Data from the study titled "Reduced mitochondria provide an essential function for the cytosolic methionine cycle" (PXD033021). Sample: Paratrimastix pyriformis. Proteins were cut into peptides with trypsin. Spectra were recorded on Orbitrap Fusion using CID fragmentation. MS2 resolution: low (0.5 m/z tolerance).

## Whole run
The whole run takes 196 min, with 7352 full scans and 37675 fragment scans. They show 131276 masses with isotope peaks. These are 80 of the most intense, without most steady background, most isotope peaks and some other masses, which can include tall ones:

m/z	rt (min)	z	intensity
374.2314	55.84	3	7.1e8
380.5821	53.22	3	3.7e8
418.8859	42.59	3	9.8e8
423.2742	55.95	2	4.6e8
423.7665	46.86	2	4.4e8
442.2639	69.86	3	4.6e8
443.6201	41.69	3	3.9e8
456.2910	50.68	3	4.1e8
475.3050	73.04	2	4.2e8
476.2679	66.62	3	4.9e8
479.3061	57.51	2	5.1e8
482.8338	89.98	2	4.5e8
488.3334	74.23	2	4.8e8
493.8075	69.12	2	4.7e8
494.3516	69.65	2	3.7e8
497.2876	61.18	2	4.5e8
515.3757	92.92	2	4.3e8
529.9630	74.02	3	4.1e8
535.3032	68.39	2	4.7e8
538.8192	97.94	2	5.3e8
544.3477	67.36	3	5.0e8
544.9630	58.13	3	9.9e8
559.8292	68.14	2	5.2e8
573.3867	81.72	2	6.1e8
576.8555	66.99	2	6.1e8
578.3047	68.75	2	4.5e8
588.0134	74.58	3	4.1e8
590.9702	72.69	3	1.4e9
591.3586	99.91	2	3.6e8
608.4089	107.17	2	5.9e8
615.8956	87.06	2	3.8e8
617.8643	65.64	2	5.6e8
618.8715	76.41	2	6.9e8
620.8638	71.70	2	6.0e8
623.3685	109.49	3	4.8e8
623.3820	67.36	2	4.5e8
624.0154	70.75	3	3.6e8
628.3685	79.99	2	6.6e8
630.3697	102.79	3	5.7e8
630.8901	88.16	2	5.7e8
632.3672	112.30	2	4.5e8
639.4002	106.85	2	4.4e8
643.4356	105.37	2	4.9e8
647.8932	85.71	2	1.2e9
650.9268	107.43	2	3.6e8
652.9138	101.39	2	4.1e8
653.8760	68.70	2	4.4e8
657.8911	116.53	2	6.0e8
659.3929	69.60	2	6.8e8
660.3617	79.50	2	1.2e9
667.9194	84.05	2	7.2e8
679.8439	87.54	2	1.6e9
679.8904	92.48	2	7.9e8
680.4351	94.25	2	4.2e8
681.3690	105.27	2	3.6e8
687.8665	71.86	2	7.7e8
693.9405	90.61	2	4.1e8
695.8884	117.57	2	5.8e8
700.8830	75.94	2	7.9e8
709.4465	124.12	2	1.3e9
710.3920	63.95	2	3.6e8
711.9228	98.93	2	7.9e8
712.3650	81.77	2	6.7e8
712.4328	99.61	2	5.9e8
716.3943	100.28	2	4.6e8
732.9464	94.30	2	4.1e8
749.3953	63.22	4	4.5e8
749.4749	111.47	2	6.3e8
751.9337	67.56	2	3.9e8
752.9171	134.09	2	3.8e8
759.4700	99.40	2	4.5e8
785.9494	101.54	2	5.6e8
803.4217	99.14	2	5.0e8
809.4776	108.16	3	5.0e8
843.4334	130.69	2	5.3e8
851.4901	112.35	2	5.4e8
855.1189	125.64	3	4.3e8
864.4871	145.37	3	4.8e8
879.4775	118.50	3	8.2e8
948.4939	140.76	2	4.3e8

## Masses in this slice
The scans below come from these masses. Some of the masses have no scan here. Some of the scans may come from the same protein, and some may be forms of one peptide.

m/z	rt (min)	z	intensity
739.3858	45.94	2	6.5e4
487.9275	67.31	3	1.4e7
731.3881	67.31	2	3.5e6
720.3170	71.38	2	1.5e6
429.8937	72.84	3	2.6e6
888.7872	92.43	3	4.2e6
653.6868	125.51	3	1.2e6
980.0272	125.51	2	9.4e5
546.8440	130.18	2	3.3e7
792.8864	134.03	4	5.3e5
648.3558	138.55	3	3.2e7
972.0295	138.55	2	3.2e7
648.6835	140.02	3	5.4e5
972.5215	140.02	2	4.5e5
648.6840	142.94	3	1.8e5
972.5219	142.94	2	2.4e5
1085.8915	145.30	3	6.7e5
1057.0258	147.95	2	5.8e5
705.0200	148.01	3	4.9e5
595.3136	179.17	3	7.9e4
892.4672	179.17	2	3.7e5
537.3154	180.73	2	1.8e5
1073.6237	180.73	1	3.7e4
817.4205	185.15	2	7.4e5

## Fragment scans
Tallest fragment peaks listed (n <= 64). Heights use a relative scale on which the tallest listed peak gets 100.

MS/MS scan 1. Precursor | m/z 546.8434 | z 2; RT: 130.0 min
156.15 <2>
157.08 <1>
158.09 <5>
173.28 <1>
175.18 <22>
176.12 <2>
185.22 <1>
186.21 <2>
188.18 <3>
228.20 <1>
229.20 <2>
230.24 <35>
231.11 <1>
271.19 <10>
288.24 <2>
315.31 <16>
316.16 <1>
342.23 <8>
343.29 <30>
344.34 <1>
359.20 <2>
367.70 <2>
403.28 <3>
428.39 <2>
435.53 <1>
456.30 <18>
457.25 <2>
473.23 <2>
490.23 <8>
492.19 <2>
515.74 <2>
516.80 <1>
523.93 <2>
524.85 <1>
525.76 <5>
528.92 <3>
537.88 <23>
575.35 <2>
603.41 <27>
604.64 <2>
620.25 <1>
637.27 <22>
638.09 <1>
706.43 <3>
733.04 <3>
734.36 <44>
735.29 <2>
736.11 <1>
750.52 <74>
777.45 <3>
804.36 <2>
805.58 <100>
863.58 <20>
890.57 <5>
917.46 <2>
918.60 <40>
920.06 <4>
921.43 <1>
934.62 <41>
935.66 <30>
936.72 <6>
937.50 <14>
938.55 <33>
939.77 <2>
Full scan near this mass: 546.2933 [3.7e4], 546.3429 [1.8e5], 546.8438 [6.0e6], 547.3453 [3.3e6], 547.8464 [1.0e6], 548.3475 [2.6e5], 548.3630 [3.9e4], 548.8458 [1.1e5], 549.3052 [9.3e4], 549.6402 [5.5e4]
Potential peptides:
1) [TMT6plex]-ILFMALR (firm, 99%)
Protein: V-type proton ATPase subunit a (PAPYR_10425, A0ABQ8U8U1)
Matched peaks: y1-NH3 (158.09), y1 (175.18), y2-NH3 (271.19), y2 (288.24), a1 (315.31), y3-NH3 (342.23), b1 (343.29), y3 (359.20), a2 (428.39), b2 (456.30), b2 M+1 (457.25), y4-NH3 (473.23), y4 (490.23), prec-H2O++ (537.88), b3 (603.41), y5 (637.27), y5 M+1 (638.09), a4 (706.43), b4 (734.36), b4 M+1 (735.29), y6 (750.52), a5 (777.45), b5 (805.58), a6 (890.57), b6 (918.60)

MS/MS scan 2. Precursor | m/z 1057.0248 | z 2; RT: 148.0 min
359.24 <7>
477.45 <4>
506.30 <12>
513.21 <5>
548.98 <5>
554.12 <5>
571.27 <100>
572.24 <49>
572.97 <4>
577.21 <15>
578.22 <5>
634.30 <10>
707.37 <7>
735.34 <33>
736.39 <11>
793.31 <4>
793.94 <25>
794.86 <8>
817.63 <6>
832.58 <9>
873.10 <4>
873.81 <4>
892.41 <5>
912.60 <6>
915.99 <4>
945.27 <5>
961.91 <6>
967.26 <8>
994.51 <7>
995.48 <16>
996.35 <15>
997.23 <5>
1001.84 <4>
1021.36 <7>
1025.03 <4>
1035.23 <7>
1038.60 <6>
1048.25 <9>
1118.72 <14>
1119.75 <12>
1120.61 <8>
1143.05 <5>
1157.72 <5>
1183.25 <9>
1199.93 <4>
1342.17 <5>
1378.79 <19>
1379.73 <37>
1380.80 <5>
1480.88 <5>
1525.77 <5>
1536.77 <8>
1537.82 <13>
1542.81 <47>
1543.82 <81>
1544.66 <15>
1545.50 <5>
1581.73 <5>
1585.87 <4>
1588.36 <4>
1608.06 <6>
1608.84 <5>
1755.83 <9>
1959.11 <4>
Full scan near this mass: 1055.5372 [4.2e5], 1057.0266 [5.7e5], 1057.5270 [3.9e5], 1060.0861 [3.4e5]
Potential peptides:
1) [TMT6plex]-EFAGTPYPFGMDPIWR (firm, 99%)
Protein: V-type proton ATPase subunit a (PAPYR_10425, A0ABQ8U8U1)
Matched peaks: b1 (359.24), b2 (506.30), y4 (571.27), y4 M+1 (572.24), b3 (577.21), b3 M+1 (578.22), b4 (634.30), a5 (707.37), b5 (735.34), b5 M+1 (736.39), y6 (817.63), b6 (832.58), b7 (995.48), y8 (1021.36), prec-H2O++ (1048.25), y9 (1118.72), y9 M+1 (1119.75), y11 (1378.79), y13 (1536.77), b12 (1542.81)

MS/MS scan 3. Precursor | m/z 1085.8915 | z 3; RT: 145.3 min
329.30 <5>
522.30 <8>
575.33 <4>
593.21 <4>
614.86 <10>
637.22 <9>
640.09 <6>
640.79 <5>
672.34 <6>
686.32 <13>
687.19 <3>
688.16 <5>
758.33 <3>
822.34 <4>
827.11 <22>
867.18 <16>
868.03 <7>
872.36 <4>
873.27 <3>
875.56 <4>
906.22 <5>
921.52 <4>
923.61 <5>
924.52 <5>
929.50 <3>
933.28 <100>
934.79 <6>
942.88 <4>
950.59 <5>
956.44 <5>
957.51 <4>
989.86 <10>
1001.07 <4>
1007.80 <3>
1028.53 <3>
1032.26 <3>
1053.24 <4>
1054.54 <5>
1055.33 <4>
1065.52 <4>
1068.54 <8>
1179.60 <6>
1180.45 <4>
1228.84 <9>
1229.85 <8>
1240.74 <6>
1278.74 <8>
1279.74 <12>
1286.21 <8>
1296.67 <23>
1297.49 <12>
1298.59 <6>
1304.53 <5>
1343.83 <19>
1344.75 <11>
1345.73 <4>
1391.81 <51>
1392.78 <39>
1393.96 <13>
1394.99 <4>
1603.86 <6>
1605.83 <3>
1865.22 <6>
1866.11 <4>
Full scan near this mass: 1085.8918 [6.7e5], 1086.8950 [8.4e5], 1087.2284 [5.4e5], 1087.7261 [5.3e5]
Potential peptides:
1) [TMT6plex]-GN[Deamidated]C[Carbamidomethyl]FLQQAEIPDPLVDPTTNEPVNK[TMT6plex] (fair, 75%)
2) [TMT6plex]-GNC[Carbamidomethyl]FLQ[Deamidated]QAEIPDPLVDPTTNEPVNK[TMT6plex] (speculative, 5%)
Same sequence; the site is what is uncertain.
Protein: V-type proton ATPase subunit a (PAPYR_10425, A0ABQ8U8U1)
Matched peaks for the leading candidate: y9++ (614.86), y13++ (827.11), y14-H2O++ (875.56), y6 (929.50), y15++ (933.28), b6 (950.59), y16++ (989.86), y9 (1228.84), y9 M+1 (1229.85), b9 (1278.74), y10 (1343.83), y10 M+1 (1344.75), b10 (1391.81), b10 M+1 (1392.78), b12 (1603.86), y15 (1865.22), y15 M+1 (1866.11)

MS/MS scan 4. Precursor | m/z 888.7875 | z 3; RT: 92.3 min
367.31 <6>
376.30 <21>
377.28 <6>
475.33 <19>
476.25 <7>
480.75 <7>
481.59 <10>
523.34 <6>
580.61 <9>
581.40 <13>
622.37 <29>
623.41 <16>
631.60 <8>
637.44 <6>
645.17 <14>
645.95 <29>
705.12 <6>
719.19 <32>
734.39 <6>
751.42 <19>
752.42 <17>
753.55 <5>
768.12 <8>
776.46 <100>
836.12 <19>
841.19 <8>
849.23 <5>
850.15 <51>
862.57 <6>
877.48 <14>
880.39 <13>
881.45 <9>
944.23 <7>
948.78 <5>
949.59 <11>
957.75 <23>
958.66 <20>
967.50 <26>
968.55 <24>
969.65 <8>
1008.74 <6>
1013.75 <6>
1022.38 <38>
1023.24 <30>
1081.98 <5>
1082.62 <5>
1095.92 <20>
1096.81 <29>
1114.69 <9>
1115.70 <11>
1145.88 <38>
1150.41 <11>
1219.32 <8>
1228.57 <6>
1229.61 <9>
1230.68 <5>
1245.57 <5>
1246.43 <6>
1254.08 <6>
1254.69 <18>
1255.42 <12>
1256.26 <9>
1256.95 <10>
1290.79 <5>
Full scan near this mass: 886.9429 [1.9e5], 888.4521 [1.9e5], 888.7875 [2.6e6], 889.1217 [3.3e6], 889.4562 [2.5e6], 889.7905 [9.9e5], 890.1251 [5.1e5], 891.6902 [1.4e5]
Potential peptides:
1) [TMT6plex]-HRPNPEAEEFNFSEEFVK[TMT6plex] (firm, 99%)
Protein: V-type proton ATPase subunit a (PAPYR_10425, A0ABQ8U8U1)
Matched peaks: b1 (367.31), y1 (376.30), y1 M+1 (377.28), y2 (475.33), y2 M+1 (476.25), b6++ (480.75), b2 (523.34), y3 (622.37), b9++ (645.17), b10++ (719.19), y4 (751.42), y5 (880.39), y5 M+1 (881.45), y6 (967.50), b15++ (1022.38), b16++ (1095.92), y7 (1114.69), y8 (1228.57)

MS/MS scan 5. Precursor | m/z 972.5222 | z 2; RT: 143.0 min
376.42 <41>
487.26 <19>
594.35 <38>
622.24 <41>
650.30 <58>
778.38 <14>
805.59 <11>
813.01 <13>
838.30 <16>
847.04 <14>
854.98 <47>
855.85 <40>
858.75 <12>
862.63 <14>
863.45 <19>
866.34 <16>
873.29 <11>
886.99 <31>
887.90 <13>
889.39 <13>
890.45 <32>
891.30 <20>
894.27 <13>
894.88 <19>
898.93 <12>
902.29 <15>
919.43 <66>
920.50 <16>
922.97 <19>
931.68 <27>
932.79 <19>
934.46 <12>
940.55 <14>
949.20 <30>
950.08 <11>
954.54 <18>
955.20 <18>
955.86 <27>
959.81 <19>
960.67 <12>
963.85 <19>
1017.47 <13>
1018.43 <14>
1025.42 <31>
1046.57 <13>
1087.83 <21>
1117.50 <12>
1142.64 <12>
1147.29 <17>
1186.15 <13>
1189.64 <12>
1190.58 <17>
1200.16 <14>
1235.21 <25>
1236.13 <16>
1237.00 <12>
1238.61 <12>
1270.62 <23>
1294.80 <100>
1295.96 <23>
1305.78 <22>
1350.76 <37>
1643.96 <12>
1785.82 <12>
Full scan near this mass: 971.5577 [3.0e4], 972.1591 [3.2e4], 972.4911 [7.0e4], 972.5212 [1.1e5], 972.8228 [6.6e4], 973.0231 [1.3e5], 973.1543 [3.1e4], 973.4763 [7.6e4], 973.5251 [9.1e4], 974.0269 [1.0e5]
Potential peptides:
1) [TMT6plex]-AEGYPFMPLN[Deamidated]FAK[TMT6plex] (firm, 98%)
Protein: V-type proton ATPase subunit a (PAPYR_10425, A0ABQ8U8U1)
Matched peaks: y1 (376.42), b3 (487.26), y3 (594.35), a4 (622.24), b4 (650.30), b6 (894.27), y6 (919.43), y6 M+1 (920.50), b7 (1025.42), y9 (1294.80), y9 M+1 (1295.96), b10 (1350.76), y12 (1643.96)

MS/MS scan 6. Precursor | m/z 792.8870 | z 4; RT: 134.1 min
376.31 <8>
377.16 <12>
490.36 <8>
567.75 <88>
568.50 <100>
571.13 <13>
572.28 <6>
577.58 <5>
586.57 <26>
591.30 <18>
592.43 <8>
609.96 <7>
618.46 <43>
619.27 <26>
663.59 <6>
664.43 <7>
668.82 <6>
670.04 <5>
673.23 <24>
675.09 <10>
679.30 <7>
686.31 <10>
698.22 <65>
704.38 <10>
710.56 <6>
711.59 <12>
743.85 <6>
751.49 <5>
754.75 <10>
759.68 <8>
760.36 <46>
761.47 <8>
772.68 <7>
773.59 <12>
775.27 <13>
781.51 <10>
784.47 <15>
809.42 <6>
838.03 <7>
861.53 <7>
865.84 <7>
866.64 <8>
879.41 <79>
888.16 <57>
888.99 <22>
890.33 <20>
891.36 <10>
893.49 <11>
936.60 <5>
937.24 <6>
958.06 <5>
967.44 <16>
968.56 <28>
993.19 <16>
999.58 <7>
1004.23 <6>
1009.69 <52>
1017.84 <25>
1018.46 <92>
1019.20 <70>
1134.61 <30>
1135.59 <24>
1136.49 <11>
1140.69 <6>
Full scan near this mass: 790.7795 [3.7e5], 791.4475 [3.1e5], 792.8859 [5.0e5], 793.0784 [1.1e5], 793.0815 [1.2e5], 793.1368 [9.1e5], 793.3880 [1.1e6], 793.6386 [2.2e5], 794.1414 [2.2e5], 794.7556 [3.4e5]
Potential peptides:
1) [TMT6plex]-HIVGDFAHYEFAGTPYPFGM[Oxidation]DPIWR (fair, 80%)
Protein: V-type proton ATPase subunit a (PAPYR_10425, A0ABQ8U8U1), if the peptide is right
Matched peaks: b5++ (376.31), y9++ (567.75), y4 (571.13), y4 M+1 (572.28), y5 (686.31), b17+++ (711.59), b5 (751.49), b18+++ (760.36), b11++ or b19-H2O+++ (773.59), b14++ (888.16), y7 (890.33), y7 M+1 (891.36), b15++ (936.60), b16++ (1018.46), y9 (1134.61), y9 M+1 (1135.59)

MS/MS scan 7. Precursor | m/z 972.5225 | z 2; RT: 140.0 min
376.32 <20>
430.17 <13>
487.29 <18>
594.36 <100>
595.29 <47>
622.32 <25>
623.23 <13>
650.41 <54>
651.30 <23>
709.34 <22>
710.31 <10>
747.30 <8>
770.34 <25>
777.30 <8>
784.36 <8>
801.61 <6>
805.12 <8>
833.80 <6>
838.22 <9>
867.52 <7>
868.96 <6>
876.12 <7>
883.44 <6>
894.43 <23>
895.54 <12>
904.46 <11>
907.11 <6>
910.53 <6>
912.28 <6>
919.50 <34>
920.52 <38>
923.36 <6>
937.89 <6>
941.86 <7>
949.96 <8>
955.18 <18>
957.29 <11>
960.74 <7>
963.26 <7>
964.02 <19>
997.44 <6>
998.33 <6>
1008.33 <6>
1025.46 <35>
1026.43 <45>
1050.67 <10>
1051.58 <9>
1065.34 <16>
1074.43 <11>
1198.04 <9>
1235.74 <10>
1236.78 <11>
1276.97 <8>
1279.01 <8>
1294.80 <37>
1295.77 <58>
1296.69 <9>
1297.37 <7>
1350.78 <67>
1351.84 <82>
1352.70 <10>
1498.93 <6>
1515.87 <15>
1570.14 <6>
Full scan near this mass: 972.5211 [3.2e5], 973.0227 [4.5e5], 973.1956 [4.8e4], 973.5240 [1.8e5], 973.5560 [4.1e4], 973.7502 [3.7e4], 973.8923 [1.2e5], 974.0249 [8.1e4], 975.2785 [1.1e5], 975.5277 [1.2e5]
Same precursor as scan 5, but 3 min earlier. The peaks in common include scan 5's b4, b6, b7, b10, y1, y3, y6 and y9.
Potential peptides:
1) [TMT6plex]-AEGYPFMPLN[Deamidated]FAK[TMT6plex] (firm, 99%)
Protein: V-type proton ATPase subunit a (PAPYR_10425, A0ABQ8U8U1)
Matched peaks: y1 (376.32), b2 (430.17), b3 (487.29), y3 (594.36), y3 M+1 (595.29), a4 (622.32), b4 (650.41), b4 M+1 (651.30), y4 (709.34), y4 M+1 (710.31), b5 (747.30), b6 (894.43), b6 M+1 (895.54), y6 (919.50), a7 (997.44), b7 (1025.46), y7 (1050.67), b9 (1235.74), y9 (1294.80), b10 (1350.78)

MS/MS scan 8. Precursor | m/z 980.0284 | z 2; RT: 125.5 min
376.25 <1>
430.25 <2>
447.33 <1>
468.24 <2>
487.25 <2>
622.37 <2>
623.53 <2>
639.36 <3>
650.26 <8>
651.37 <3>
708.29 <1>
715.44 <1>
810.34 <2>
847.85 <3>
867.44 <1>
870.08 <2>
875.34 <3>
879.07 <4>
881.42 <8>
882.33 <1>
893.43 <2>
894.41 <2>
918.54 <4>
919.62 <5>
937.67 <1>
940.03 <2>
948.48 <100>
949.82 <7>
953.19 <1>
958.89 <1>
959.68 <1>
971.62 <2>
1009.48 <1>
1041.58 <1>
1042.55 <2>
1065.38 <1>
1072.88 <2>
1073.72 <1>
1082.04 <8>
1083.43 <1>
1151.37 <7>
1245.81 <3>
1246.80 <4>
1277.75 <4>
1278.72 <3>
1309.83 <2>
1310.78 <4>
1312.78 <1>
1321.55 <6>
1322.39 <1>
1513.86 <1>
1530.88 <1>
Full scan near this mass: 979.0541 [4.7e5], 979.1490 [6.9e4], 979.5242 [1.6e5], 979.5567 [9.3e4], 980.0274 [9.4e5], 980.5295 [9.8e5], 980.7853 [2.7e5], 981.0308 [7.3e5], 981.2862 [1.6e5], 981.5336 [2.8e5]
Compared with scan 7, the neutral mass is about 15.01 Da heavier. Shared peaks include scan 7's b4 and b6. Shifted by that mass: that scan's y9 to 1309.83.
Potential peptides:
1) [TMT6plex]-AEGYPFM[Oxidation]PLNFAK[TMT6plex] (good, 90%)
Protein: V-type proton ATPase subunit a (PAPYR_10425, A0ABQ8U8U1)
Matched peaks: a4 (622.37), b4 (650.26), b4 M+1 (651.37), b6 (894.41), y6 (918.54), y9 (1309.83)

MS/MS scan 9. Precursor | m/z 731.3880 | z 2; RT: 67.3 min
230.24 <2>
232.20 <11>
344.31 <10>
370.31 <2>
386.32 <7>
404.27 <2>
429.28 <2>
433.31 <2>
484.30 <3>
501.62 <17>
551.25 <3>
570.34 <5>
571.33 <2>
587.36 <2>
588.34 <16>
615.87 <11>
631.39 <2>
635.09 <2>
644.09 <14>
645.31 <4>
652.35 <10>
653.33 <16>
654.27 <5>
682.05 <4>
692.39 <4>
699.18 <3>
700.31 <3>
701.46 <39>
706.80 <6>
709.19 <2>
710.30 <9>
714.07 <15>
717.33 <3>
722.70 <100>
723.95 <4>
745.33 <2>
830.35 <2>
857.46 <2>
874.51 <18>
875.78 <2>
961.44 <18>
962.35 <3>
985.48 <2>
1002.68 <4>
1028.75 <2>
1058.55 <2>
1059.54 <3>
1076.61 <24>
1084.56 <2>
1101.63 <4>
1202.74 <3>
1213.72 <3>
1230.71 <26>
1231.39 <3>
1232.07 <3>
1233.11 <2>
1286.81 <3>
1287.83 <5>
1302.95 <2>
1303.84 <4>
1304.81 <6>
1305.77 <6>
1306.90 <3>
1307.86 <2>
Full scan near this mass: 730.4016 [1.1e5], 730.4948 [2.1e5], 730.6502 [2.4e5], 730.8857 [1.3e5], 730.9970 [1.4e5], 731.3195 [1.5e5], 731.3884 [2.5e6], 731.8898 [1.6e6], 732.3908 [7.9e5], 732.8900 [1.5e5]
Potential peptides:
1) [TMT6plex]-RDMLEQVEGR (firm, 99%)
Protein: V-type proton ATPase subunit a (PAPYR_10425, A0ABQ8U8U1)
Matched peaks: y2 (232.20), y3-NH3 (344.31), b1 (386.32), b2-NH3 (484.30), y5-H2O (570.34), y5 (588.34), b8++ (615.87), y6 (717.33), prec-H2O++ (722.70), b4 (745.33), b5-NH3 (857.46), b5 (874.51), y8 (961.44), y8 M+1 (962.35), b6 (1002.68), y9-H2O (1058.55), y9-NH3 (1059.54), y9 (1076.61), b7 (1101.63), a8 (1202.74), b8-NH3 (1213.72), b8 (1230.71), b9 (1287.83)

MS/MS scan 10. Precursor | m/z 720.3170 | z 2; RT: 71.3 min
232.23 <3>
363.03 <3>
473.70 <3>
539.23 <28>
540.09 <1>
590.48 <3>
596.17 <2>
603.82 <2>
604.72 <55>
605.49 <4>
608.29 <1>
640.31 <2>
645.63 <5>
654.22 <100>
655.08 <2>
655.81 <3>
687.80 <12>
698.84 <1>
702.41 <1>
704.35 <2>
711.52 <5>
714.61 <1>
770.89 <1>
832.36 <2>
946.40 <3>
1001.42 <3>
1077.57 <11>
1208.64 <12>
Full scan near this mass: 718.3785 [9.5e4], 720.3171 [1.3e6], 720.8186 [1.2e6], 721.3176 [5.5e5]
Potential peptides:
1) [TMT6plex]-EC[Carbamidomethyl]ANQNMMVN (good, 90%)
Protein: V-type proton ATPase subunit a (PAPYR_10425, A0ABQ8U8U1)
Matched peaks: y2 (232.23), y3 (363.03), b3 (590.48), b4 (704.35), prec-H2O++ (711.52), b6 (946.40), b7 (1077.57), b8 (1208.64)

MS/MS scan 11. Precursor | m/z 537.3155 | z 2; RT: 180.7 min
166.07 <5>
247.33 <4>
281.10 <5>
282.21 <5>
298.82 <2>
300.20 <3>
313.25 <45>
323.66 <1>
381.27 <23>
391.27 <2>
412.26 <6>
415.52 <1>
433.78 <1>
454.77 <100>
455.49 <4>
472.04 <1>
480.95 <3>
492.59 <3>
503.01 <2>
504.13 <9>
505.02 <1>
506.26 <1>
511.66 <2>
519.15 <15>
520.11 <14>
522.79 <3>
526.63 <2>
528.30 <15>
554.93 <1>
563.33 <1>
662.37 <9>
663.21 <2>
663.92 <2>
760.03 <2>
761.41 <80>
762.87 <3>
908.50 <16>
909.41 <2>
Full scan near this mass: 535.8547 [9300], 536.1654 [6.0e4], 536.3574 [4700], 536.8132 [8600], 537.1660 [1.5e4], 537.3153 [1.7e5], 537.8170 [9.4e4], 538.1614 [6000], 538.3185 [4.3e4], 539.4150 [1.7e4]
Potential peptides:
1) [TMT6plex]-SVFVVFF (firm, 98%)
Protein: V-type proton ATPase subunit a (PAPYR_10425, A0ABQ8U8U1)
Matched peaks: y1 (166.07), y2 (313.25), y3 (412.26), prec-H2O++ (528.30), b3 (563.33), b4 (662.37), b4 M+1 (663.21), b5 (761.41), b6 (908.50), b6 M+1 (909.41)

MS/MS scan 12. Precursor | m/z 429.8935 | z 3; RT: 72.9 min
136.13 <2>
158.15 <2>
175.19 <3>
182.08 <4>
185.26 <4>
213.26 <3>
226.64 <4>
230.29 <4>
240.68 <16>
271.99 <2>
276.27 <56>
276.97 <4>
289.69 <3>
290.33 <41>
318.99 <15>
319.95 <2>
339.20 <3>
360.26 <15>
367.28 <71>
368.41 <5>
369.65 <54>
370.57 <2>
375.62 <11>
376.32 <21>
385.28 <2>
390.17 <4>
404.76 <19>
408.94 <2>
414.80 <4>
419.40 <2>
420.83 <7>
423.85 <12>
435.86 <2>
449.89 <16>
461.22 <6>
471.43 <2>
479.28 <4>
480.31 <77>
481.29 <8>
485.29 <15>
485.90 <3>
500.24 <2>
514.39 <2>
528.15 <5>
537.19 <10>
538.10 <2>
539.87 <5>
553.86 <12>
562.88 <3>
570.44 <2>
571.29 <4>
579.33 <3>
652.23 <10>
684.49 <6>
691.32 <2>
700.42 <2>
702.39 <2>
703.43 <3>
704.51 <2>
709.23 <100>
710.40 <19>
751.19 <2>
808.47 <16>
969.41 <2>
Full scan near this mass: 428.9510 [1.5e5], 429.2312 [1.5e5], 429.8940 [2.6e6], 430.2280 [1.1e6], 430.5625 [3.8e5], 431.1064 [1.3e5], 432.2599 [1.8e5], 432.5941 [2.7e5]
Potential peptides:
1) [TMT6plex]-HIVGDFAHY (firm, 99%)
Protein: V-type proton ATPase subunit a (PAPYR_10425, A0ABQ8U8U1)
Matched peaks: y1 (182.08), b2++ (240.68), b3++ (290.33), y2 or b4++ (318.99), a1 (339.20), b1 (367.28), b1 M+1 (368.41), b8+++ (369.65), b5++ (376.32), y3 (390.17), y7++ (404.76), prec-H2O+++ (423.85), b6++ (449.89), y8++ (461.22), b2 (480.31), b2 M+1 (481.29), b7++ (485.29), y4 (537.19), y4 M+1 (538.10), b8++ (553.86), b3 (579.33), y5 (652.23), y6 (709.23), y6 M+1 (710.40), y7 (808.47)

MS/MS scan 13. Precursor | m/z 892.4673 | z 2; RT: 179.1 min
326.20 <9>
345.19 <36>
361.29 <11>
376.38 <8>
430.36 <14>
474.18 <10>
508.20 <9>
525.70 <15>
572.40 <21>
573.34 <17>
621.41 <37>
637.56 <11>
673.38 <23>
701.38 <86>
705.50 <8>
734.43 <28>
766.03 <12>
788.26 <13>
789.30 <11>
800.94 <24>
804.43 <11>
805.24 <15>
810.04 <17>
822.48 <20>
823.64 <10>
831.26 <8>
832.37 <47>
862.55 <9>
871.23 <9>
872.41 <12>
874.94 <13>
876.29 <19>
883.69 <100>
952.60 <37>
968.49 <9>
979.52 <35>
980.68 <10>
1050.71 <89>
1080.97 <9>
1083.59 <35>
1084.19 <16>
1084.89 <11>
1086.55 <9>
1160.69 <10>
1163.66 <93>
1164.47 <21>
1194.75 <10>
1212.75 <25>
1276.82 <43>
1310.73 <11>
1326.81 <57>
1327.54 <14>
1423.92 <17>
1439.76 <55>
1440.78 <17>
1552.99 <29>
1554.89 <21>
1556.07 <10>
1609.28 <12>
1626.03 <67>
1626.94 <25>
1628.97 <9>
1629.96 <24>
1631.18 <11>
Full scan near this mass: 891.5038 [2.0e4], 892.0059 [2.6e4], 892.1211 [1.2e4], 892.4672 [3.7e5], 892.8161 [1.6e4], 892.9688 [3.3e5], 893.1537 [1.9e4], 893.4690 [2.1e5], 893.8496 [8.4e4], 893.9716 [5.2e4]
Potential peptides:
1) [TMT6plex]-DLNEMFAILFEGR (firm, 99%)
Protein: V-type proton ATPase subunit a (PAPYR_10425, A0ABQ8U8U1)
Matched peaks: b1 (345.19), y3 (361.29), a2 (430.36), y4 (508.20), b3 (572.40), y5 (621.41), a4 (673.38), b4 (701.38), y6 (734.43), a5 (804.43), b5 (832.37), prec-H2O++ (883.69), y8 (952.60), b6 (979.52), b6 M+1 (980.68), b7 (1050.71), y9 (1083.59), b8 (1163.66), b8 M+1 (1164.47), y10-H2O (1194.75), y10 (1212.75), b9 (1276.82), y11 (1326.81), b10 (1423.92), y12 (1439.76), y12 M+1 (1440.78), b11 (1552.99)

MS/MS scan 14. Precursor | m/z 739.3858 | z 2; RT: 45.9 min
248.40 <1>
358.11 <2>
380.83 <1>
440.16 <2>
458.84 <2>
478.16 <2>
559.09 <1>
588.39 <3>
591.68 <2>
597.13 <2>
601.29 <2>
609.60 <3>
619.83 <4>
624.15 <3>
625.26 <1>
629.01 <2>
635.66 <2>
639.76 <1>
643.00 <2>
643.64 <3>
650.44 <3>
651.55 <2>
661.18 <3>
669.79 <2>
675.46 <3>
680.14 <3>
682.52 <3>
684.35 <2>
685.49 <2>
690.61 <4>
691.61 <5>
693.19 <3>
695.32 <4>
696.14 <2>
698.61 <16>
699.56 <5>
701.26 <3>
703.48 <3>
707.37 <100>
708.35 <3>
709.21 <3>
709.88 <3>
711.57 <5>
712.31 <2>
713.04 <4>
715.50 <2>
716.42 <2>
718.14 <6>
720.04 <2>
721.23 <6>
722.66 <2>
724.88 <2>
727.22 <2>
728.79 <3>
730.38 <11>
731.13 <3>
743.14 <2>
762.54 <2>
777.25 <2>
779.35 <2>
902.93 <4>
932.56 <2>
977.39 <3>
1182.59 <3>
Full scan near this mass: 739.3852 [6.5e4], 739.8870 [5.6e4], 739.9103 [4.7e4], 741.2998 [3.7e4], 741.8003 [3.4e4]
Potential peptides:
1) [TMT6plex]-RDM[Oxidation]LEQVEGR (good, 90%)
Protein: V-type proton ATPase subunit a (PAPYR_10425, A0ABQ8U8U1)
Matched peaks: y5 (588.39), prec-H2O++ (730.38), y8 (977.39)

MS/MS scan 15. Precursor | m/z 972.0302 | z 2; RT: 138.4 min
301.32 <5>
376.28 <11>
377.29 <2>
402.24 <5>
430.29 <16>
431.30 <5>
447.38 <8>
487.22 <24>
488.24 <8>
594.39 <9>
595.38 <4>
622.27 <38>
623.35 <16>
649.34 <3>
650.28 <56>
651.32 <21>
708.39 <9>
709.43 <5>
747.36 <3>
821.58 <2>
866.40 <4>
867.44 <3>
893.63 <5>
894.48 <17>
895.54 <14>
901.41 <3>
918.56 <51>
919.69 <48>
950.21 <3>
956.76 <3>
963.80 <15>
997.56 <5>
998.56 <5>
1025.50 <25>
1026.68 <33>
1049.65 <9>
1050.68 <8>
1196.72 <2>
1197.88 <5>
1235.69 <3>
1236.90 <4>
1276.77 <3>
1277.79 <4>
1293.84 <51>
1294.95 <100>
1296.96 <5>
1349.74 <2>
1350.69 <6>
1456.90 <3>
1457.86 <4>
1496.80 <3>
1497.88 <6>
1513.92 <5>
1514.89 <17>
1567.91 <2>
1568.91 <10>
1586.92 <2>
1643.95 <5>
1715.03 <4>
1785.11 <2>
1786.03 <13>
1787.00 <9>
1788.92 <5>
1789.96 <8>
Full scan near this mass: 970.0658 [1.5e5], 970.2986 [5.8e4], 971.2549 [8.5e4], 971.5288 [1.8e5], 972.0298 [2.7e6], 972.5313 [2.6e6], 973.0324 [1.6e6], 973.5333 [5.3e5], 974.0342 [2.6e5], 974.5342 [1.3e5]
Against scan 5, this peptide measures about 0.98 Da lighter. The peaks in common include scan 5's b3, b4, b6, b7, y1 and y3.
Potential peptides:
1) [TMT6plex]-AEGYPFMPLNFAK[TMT6plex] (firm, 99%)
Protein: V-type proton ATPase subunit a (PAPYR_10425, A0ABQ8U8U1)
Matched peaks: b1 (301.32), y1 (376.28), y1 M+1 (377.29), a2 (402.24), b2 (430.29), b2 M+1 (431.30), y2 (447.38), b3 (487.22), b3 M+1 (488.24), y3 (594.39), y3 M+1 (595.38), a4 (622.27), b4 (650.28), b4 M+1 (651.32), y4 (708.39), y4 M+1 (709.43), b5 (747.36), y5 (821.58), a6 (866.40), b6 (894.48), y6 (918.56), prec-NH3++ (963.80), a7 (997.56), b7 (1025.50), y7 (1049.65), y8 (1196.72), b9 (1235.69), y9-NH3 (1276.77), y9 (1293.84), b10 (1349.74), y10 (1456.90), y11 (1513.92), b12 (1567.91)

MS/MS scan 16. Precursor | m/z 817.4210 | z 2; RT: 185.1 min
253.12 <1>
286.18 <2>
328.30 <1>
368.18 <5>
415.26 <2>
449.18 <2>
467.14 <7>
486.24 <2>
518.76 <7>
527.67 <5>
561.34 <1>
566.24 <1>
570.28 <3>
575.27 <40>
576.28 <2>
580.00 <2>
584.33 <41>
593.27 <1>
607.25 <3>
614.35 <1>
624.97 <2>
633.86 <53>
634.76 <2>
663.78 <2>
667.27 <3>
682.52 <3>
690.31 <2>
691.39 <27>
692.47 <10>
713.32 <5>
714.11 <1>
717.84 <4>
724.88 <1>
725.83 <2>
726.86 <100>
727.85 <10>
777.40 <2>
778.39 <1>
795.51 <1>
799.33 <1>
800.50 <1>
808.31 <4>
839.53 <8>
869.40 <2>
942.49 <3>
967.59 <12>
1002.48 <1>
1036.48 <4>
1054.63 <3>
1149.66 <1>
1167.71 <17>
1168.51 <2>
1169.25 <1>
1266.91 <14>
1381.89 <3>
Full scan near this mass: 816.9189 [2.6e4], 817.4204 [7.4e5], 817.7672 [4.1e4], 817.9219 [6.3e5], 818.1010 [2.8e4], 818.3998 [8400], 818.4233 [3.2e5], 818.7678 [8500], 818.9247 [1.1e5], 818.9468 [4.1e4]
Potential peptides:
1) [TMT6plex]-FTDVFQSIVDAY (firm, 99%)
Protein: V-type proton ATPase subunit a (PAPYR_10425, A0ABQ8U8U1)
Matched peaks: y3 (368.18), y4 (467.14), b3-H2O (575.27), b3-H2O M+1 (576.28), y6 (667.27), b4 (692.47), b5 (839.53), y8 (942.49), b6 (967.59), b7-H2O (1036.48), b7 (1054.63), b8 (1167.71), b8 M+1 (1168.51), b9 (1266.91), b10 (1381.89)

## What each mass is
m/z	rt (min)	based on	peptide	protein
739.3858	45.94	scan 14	[TMT6plex]-RDM[Oxidation]LEQVEGR	V-type proton ATPase subunit a (A0ABQ8U8U1)
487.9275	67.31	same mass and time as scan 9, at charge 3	[TMT6plex]-RDMLEQVEGR	V-type proton ATPase subunit a (A0ABQ8U8U1)
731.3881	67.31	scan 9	[TMT6plex]-RDMLEQVEGR	V-type proton ATPase subunit a (A0ABQ8U8U1)
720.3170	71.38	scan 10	[TMT6plex]-EC[Carbamidomethyl]ANQNMMVN	V-type proton ATPase subunit a (A0ABQ8U8U1)
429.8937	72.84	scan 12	[TMT6plex]-HIVGDFAHY	V-type proton ATPase subunit a (A0ABQ8U8U1)
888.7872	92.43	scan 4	[TMT6plex]-HRPNPEAEEFNFSEEFVK[TMT6plex]	V-type proton ATPase subunit a (A0ABQ8U8U1)
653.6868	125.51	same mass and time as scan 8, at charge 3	[TMT6plex]-AEGYPFM[Oxidation]PLNFAK[TMT6plex]	V-type proton ATPase subunit a (A0ABQ8U8U1)
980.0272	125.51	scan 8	[TMT6plex]-AEGYPFM[Oxidation]PLNFAK[TMT6plex]	V-type proton ATPase subunit a (A0ABQ8U8U1)
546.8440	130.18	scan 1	[TMT6plex]-ILFMALR	V-type proton ATPase subunit a (A0ABQ8U8U1)
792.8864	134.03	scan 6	[TMT6plex]-HIVGDFAHYEFAGTPYPFGM[Oxidation]DPIWR (uncertain)	V-type proton ATPase subunit a (A0ABQ8U8U1), if the peptide is right
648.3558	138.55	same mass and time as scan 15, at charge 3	[TMT6plex]-AEGYPFMPLNFAK[TMT6plex]	V-type proton ATPase subunit a (A0ABQ8U8U1)
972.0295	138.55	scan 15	[TMT6plex]-AEGYPFMPLNFAK[TMT6plex]	V-type proton ATPase subunit a (A0ABQ8U8U1)
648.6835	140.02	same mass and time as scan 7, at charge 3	[TMT6plex]-AEGYPFMPLN[Deamidated]FAK[TMT6plex]	V-type proton ATPase subunit a (A0ABQ8U8U1)
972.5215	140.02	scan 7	[TMT6plex]-AEGYPFMPLN[Deamidated]FAK[TMT6plex]	V-type proton ATPase subunit a (A0ABQ8U8U1)
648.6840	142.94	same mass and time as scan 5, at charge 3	[TMT6plex]-AEGYPFMPLN[Deamidated]FAK[TMT6plex]	V-type proton ATPase subunit a (A0ABQ8U8U1)
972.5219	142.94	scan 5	[TMT6plex]-AEGYPFMPLN[Deamidated]FAK[TMT6plex]	V-type proton ATPase subunit a (A0ABQ8U8U1)
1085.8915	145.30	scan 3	[TMT6plex]-GN[Deamidated]C[Carbamidomethyl]FLQQAEIPDPLVDPTTNEPVNK[TMT6plex] (site uncertain)	V-type proton ATPase subunit a (A0ABQ8U8U1)
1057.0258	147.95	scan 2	[TMT6plex]-EFAGTPYPFGMDPIWR	V-type proton ATPase subunit a (A0ABQ8U8U1)
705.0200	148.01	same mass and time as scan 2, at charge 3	[TMT6plex]-EFAGTPYPFGMDPIWR	V-type proton ATPase subunit a (A0ABQ8U8U1)
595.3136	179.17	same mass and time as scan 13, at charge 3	[TMT6plex]-DLNEMFAILFEGR	V-type proton ATPase subunit a (A0ABQ8U8U1)
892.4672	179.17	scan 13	[TMT6plex]-DLNEMFAILFEGR	V-type proton ATPase subunit a (A0ABQ8U8U1)
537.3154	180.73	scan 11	[TMT6plex]-SVFVVFF	V-type proton ATPase subunit a (A0ABQ8U8U1)
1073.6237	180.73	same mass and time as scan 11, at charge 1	[TMT6plex]-SVFVVFF	V-type proton ATPase subunit a (A0ABQ8U8U1)
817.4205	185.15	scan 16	[TMT6plex]-FTDVFQSIVDAY	V-type proton ATPase subunit a (A0ABQ8U8U1)

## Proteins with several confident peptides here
- Scans 1, 2, 3, 4, 5, 7, 8, 9, 10, 11, 12, 13, 14, 15 and 16: 11 peptides of V-type proton ATPase subunit a (PAPYR_10425, A0ABQ8U8U1). These scans cover residues 202-240, 271-280, 386-397, 451-463, 498-532, 669-686 and 785-797 of its 804 residues. Scan 6 may belong here too.